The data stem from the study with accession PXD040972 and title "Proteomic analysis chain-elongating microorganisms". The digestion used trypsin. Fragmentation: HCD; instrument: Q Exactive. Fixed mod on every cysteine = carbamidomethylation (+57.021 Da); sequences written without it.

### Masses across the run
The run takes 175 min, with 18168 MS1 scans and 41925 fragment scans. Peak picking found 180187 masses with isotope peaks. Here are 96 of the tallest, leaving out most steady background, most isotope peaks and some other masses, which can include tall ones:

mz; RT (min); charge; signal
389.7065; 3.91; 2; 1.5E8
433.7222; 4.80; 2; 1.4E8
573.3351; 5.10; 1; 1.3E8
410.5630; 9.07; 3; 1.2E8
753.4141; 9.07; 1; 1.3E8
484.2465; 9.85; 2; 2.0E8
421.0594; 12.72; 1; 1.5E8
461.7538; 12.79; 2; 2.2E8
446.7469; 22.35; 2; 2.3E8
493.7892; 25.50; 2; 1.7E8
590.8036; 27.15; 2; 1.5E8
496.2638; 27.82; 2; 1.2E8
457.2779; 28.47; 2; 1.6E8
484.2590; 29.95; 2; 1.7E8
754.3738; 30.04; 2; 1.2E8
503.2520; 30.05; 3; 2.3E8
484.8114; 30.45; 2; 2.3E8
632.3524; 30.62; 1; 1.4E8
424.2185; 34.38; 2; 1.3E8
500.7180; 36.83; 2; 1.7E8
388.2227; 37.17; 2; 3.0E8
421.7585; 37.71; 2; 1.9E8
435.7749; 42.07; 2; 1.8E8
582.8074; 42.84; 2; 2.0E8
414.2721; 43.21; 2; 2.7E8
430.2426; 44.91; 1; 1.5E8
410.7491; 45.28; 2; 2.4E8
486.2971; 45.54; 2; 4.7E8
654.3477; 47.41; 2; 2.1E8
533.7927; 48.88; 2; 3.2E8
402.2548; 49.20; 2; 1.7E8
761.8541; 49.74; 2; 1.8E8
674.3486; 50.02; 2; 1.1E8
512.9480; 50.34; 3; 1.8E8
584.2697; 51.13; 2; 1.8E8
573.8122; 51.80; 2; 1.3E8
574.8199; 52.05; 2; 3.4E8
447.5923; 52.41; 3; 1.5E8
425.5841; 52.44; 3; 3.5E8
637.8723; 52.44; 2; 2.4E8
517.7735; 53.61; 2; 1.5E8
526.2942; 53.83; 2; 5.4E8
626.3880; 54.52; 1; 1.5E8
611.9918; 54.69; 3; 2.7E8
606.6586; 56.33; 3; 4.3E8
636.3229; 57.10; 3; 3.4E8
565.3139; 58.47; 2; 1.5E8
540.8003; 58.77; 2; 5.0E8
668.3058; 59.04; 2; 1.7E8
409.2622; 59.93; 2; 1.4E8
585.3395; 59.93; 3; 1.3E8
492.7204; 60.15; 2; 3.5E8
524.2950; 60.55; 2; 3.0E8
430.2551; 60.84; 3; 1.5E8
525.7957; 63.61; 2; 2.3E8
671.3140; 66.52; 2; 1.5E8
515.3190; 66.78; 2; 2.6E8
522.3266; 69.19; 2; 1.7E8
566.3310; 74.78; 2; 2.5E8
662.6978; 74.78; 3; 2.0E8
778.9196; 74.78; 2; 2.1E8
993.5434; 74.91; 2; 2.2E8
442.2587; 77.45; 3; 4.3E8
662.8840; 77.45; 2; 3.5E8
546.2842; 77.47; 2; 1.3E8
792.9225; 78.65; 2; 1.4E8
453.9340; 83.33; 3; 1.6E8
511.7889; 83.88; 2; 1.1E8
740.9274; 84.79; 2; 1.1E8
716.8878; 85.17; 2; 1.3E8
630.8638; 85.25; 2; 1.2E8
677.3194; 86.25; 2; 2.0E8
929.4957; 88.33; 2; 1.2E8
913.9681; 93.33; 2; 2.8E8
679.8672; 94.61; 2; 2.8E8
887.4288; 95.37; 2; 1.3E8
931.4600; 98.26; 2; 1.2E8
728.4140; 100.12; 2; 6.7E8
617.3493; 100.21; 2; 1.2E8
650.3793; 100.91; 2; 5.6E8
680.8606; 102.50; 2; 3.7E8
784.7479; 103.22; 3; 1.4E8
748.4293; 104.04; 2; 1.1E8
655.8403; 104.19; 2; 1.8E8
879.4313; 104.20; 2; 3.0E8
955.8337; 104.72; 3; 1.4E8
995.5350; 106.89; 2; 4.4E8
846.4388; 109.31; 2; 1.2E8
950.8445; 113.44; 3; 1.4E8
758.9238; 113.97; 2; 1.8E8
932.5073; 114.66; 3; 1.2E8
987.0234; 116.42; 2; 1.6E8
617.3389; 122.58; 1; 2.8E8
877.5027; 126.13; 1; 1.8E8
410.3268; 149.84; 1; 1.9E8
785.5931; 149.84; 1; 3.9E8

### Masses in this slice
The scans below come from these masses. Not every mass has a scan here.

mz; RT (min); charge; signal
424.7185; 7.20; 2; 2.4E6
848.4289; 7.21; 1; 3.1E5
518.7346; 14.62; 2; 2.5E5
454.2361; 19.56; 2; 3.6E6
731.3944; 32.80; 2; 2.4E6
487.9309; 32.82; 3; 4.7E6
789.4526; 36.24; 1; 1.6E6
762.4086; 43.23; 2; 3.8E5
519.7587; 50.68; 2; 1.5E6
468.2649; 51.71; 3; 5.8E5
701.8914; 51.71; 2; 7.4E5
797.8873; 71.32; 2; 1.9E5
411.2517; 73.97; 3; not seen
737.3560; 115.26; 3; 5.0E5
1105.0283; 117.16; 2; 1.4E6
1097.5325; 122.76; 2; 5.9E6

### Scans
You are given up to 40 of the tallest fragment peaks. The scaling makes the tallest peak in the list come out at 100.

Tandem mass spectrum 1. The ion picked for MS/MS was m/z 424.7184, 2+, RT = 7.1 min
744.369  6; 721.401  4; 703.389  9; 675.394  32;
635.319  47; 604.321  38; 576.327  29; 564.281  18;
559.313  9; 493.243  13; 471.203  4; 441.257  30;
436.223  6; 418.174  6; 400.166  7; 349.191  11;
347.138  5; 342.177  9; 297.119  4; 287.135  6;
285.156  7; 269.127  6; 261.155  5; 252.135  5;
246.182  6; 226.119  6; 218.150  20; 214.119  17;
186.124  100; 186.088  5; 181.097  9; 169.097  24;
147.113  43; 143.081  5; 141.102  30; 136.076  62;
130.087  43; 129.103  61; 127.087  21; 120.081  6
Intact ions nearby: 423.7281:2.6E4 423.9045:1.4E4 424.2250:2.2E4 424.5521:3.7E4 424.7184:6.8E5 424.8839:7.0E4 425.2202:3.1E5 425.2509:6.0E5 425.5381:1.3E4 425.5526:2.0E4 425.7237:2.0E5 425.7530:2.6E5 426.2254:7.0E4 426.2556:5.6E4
What it could be:
  NVAAGSMAK (confidence 99%)
Annotated peaks:
y1-18	129.103
y1-17	130.087
internal AA	143.081
y1	147.113
a2	186.124
b2	214.119
y2	218.150
b3	285.156
internal AAGS	287.135
internal AGSM	347.138
y3	349.191
y4	436.223
y5	493.243
y6	564.281
y7	635.319

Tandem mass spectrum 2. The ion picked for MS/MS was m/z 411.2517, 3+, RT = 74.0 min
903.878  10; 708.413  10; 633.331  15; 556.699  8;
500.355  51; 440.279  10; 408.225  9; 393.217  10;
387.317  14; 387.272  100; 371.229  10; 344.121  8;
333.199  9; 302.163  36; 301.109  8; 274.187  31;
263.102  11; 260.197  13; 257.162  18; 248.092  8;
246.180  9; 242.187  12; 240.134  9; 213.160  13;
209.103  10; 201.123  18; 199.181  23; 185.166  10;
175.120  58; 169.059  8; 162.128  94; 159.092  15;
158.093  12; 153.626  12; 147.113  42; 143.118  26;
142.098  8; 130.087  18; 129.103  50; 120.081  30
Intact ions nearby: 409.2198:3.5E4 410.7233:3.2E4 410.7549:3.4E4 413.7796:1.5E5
What it could be:
  IKEFDVIIVR (confidence 98%)
Annotated peaks:
imm. F	120.081
y1-17	158.093
y1	175.120
b2	242.187
y2-17	257.162
y2	274.187
b3	371.229
y3	387.272
y4	500.355
b5	633.331

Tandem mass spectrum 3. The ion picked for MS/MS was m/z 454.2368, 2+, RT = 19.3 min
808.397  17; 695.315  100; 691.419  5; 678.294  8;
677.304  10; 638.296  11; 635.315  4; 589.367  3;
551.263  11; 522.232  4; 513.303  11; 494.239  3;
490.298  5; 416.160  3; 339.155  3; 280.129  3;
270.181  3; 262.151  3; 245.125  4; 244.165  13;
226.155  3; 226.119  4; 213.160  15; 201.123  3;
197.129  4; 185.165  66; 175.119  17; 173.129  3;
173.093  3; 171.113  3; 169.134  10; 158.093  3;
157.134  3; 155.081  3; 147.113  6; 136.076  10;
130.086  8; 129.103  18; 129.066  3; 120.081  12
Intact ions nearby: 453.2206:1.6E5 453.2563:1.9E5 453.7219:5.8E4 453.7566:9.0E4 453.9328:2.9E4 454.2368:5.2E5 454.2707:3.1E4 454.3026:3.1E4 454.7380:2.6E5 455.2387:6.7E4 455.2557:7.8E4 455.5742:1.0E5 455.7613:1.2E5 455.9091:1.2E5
What it could be:
  VLGSGTMSR (confidence 99%)
Annotated peaks:
y1-17	158.093
internal LG	171.113
y1	175.119
a2	185.165
b2	213.160
y2-17	245.125
y2	262.151
b3	270.181
y7-18(2+)	339.155
y4	494.239
y5	551.263
y6	638.296
y7-18	677.304
y7-17	678.294
y7	695.315
y8	808.397

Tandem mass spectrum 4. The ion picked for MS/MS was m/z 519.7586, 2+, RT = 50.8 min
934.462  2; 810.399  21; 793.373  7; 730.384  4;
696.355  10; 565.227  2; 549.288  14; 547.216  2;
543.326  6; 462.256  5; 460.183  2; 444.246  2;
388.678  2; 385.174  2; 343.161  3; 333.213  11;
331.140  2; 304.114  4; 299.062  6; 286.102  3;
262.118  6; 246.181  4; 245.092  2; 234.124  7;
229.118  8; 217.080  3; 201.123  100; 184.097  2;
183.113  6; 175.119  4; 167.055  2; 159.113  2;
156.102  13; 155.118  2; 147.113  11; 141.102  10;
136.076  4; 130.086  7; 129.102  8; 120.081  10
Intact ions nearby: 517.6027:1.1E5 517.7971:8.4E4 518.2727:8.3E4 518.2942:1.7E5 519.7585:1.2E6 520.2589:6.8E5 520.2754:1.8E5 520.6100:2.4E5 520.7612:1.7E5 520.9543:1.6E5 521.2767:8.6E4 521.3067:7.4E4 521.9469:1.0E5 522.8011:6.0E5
What it could be:
  DINFSESVK (confidence 99%)
Annotated peaks:
imm. F	120.081
y1-18	129.102
y1-17	130.086
y1	147.113
a2	201.123
internal SE	217.080
b2	229.118
internal NF-28	234.124
y2	246.181
internal NF	262.118
internal SES-18	286.102
internal SES	304.114
y3	333.213
b3	343.161
y4-18	444.246
y4	462.256
y5	549.288
y6	696.355
y7-17	793.373
y7	810.399

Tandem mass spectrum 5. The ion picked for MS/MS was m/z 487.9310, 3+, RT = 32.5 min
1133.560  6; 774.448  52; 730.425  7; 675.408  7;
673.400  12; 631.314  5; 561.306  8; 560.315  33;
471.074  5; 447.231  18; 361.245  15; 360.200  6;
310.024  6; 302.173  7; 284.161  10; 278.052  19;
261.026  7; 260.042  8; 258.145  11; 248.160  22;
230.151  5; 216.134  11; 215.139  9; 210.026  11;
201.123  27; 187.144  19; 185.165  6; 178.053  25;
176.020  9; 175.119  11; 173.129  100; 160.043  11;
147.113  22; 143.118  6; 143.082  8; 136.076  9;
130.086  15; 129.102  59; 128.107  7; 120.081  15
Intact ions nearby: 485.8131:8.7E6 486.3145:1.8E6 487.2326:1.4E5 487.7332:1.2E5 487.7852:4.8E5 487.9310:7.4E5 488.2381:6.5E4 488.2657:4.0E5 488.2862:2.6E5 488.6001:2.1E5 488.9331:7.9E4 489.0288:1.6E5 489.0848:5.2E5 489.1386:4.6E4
What it could be:
  ISKEEAENTVITK (confidence 99%)
Annotated peaks:
y1-18	129.102
y1-17	130.086
y1	147.113
a2	173.129
b2	201.123
y2-18	230.151
y2	248.160
y3	361.245
y6	675.408
y10	1133.560

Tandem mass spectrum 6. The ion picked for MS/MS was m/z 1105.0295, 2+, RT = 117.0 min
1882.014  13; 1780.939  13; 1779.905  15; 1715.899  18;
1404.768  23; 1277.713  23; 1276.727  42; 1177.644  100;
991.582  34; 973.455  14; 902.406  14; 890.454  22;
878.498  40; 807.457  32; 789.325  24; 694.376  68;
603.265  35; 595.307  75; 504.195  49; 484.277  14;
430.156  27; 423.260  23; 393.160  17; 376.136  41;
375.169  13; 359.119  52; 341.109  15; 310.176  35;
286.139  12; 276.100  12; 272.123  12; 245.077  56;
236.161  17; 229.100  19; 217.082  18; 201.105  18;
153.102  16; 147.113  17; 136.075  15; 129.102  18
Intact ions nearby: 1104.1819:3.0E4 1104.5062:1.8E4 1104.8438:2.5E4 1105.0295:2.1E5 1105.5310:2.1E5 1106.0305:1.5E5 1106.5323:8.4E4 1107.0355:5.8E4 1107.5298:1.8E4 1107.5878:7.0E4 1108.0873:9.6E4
What it could be:
  DENAPMM(+15.99)QVADLAIVGDLYK (confidence 55%)
  DENAPM(+15.99)MQVADLAIVGDLYK (confidence 40%)
Positional isomers that this scan does not fully resolve.
Annotated peaks under the best match:
y1-18	129.102
imm. Y	136.075
y1	147.113
internal PM-28	201.105
a2	217.082
internal PM	229.100
b2	245.077
internal VGD	272.123
internal M(+15.99)Q	276.100
internal VAD	286.139
y2	310.176
b3-18	341.109
b3	359.119
internal M(+15.99)QV	375.169
internal PMM(+15.99)	376.136
y3	423.260
b4	430.156
internal PMM(+15.99)Q	504.195
y5	595.307
internal PMM(+15.99)QV	603.265
y6	694.376
y7	807.457
y8	878.498
y16(2+)	890.454
y9	991.582
y11	1177.644
y12	1276.727
y13	1404.768
y16-64	1715.899
y16	1779.905

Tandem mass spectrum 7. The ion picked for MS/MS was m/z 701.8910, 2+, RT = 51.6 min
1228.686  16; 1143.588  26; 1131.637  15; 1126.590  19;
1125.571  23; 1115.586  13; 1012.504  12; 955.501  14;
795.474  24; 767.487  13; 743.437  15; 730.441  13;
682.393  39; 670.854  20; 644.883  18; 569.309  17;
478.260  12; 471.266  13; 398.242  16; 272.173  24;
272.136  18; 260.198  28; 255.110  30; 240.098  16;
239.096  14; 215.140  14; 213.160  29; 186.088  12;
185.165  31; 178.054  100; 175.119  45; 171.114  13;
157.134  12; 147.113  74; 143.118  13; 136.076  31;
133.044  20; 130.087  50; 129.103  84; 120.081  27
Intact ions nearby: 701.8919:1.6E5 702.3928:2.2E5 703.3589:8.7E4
What it could be:
  DRPTVIICSTIK (confidence 99%)
Annotated peaks:
y1-18	129.103
y1-17	130.087
imm. C(cam)	133.044
y1	147.113
b2-17	255.110
y2	260.198
b2	272.136
b7(2+)	398.242
b8(2+)	478.260
b5	569.309
b6	682.393
b7	795.474
b8	955.501
a10	1115.586
b10-18	1125.571
y10	1131.637
b10	1143.588

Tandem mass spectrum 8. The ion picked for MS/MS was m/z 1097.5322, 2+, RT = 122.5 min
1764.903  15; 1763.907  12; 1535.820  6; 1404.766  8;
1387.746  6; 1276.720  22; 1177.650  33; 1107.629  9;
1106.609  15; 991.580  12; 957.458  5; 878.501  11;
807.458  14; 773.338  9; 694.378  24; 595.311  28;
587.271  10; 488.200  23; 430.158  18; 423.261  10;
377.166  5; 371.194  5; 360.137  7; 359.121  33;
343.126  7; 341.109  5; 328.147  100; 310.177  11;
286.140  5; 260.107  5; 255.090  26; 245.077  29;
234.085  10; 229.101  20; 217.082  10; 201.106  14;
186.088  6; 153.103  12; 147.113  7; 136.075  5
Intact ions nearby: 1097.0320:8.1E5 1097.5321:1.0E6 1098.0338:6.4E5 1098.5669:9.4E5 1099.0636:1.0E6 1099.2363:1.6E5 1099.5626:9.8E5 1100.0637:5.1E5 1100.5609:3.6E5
What it could be:
  DENAPMMQVADLAIVGDLYK isolated at M+1 (confidence 99%)
Annotated peaks:
imm. Y	136.075
y1	147.113
internal NA	186.088
internal PM-28	201.106
a2	217.082
internal PM	229.101
b2	245.077
internal MQ	260.107
internal VAD	286.140
y2	310.177
b3-18	341.109
b3	359.121
internal ADLA	371.194
y3	423.261
b4	430.158
internal PMMQ	488.200
internal PMMQV	587.271
y5	595.311
y6	694.378
y7	807.458
y8	878.501
y9	991.580
y10	1106.609
y11	1177.650
y12	1276.720
y13-17	1387.746
y13	1404.766
y14	1535.820
y16	1763.907
y16 M+1	1764.903

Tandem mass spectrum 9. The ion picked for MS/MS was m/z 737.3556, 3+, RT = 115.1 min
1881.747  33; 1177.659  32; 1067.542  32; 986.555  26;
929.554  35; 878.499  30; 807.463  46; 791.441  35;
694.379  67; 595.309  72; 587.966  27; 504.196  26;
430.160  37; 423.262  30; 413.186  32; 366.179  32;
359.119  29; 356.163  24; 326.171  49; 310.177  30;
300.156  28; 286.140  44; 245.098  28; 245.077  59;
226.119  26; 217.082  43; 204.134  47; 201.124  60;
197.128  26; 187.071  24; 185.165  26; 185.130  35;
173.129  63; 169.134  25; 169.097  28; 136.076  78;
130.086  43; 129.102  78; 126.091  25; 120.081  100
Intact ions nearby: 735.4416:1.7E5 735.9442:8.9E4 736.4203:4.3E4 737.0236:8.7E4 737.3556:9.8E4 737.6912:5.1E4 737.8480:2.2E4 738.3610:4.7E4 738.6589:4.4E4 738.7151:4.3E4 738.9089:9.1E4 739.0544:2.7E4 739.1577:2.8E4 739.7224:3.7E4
What it could be:
  DENAPMM(+15.99)QVADLAIVGDLYK isolated at M+1 (confidence 55%)
  DENAPM(+15.99)MQVADLAIVGDLYK isolated at M+1 (confidence 45%)
Positional isomers that this scan does not fully resolve.
Annotated peaks under the best match:
y1-18	129.102
y1-17	130.086
imm. Y	136.076
a2	217.082
b2	245.077
internal VAD	286.140
internal ADL	300.156
y2	310.177
b3	359.119
y3	423.262
b4	430.160
internal PMM(+15.99)Q	504.196
y5	595.309
y6	694.379
y7	807.463
y8	878.499
y11	1177.659

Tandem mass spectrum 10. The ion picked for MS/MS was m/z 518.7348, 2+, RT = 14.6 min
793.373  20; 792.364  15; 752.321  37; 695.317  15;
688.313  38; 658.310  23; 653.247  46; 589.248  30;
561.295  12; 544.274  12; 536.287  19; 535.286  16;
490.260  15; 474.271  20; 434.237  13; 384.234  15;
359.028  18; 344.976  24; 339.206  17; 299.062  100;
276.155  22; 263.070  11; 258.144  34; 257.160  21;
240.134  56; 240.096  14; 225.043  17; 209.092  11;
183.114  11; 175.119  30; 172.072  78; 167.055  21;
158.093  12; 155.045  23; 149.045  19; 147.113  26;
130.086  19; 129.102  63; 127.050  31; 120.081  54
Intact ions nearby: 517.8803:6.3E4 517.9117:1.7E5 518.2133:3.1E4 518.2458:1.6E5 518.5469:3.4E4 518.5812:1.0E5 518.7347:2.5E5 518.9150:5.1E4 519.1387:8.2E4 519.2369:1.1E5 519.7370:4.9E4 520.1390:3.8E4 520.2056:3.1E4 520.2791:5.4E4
What it could be:
  GNIVDM(+15.99)DEK (confidence 95%)
Annotated peaks:
y1-18	129.102
y1-17	130.086
y1	147.113
b2-17	155.045
b2	172.072
a3	257.160
y2-18	258.144
y2	276.155
y5-64	589.248
y5	653.247
y6-64	688.313
Likely interfering peptide: RLNCNTPCTTTGR, charge 3, m/z 517.58; its peaks: y1 175.119, b3 384.234, y4 434.237, y5 535.286, b5 658.310, y6 695.317, y7 792.364

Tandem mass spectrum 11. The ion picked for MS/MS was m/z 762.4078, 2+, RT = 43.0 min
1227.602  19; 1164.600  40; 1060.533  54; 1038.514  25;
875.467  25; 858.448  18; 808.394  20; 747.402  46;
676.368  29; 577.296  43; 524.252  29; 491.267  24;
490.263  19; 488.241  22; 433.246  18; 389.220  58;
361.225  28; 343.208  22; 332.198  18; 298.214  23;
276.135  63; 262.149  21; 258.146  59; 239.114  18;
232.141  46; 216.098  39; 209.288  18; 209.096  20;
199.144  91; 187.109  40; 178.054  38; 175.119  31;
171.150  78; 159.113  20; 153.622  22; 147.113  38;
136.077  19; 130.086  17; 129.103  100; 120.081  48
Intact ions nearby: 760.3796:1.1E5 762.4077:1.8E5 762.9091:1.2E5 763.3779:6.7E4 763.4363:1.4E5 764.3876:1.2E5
What it could be:
  VVVSTYQAVSGTGQK (confidence 99%)
Annotated peaks:
y1-18	129.103
y1-17	130.086
imm. Y	136.077
y1	147.113
internal VS-28	159.113
a2	171.150
internal VS	187.109
b2	199.144
internal GTG	216.098
y2-17	258.146
b3	298.214
y3	332.198
y4	433.246
y5	490.263
y6	577.296
y7	676.368
y8	747.402
y9-17	858.448
y9	875.467
y10	1038.514

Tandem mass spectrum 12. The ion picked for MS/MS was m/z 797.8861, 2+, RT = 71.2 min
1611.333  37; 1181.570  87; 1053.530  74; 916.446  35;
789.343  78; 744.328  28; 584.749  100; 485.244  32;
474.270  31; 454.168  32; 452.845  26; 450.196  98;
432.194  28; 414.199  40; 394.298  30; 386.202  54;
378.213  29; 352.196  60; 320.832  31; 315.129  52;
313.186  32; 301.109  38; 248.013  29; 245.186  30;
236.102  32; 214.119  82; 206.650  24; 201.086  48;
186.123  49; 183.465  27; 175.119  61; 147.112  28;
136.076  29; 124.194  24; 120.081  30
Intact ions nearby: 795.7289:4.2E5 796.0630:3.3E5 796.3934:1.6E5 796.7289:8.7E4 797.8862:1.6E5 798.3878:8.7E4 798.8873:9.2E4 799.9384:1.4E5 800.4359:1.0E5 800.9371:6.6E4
What it could be: not identified

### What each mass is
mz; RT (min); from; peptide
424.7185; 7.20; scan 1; NVAAGSMAK
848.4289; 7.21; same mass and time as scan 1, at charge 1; NVAAGSMAK
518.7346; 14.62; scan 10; GNIVDM(+15.99)DEK
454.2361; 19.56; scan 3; VLGSGTMSR
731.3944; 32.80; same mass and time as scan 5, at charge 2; ISKEEAENTVITK
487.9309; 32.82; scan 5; ISKEEAENTVITK
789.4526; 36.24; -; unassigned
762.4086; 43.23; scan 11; VVVSTYQAVSGTGQK
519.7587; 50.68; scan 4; DINFSESVK
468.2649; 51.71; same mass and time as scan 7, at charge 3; DRPTVIICSTIK
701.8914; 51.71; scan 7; DRPTVIICSTIK
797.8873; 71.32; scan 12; unassigned
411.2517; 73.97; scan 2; IKEFDVIIVR
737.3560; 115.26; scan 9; DENAPMM(+15.99)QVADLAIVGDLYK isolated at M+1 (site uncertain)
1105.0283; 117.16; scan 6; DENAPMM(+15.99)QVADLAIVGDLYK (site uncertain)
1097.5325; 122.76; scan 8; DENAPMMQVADLAIVGDLYK isolated at M+1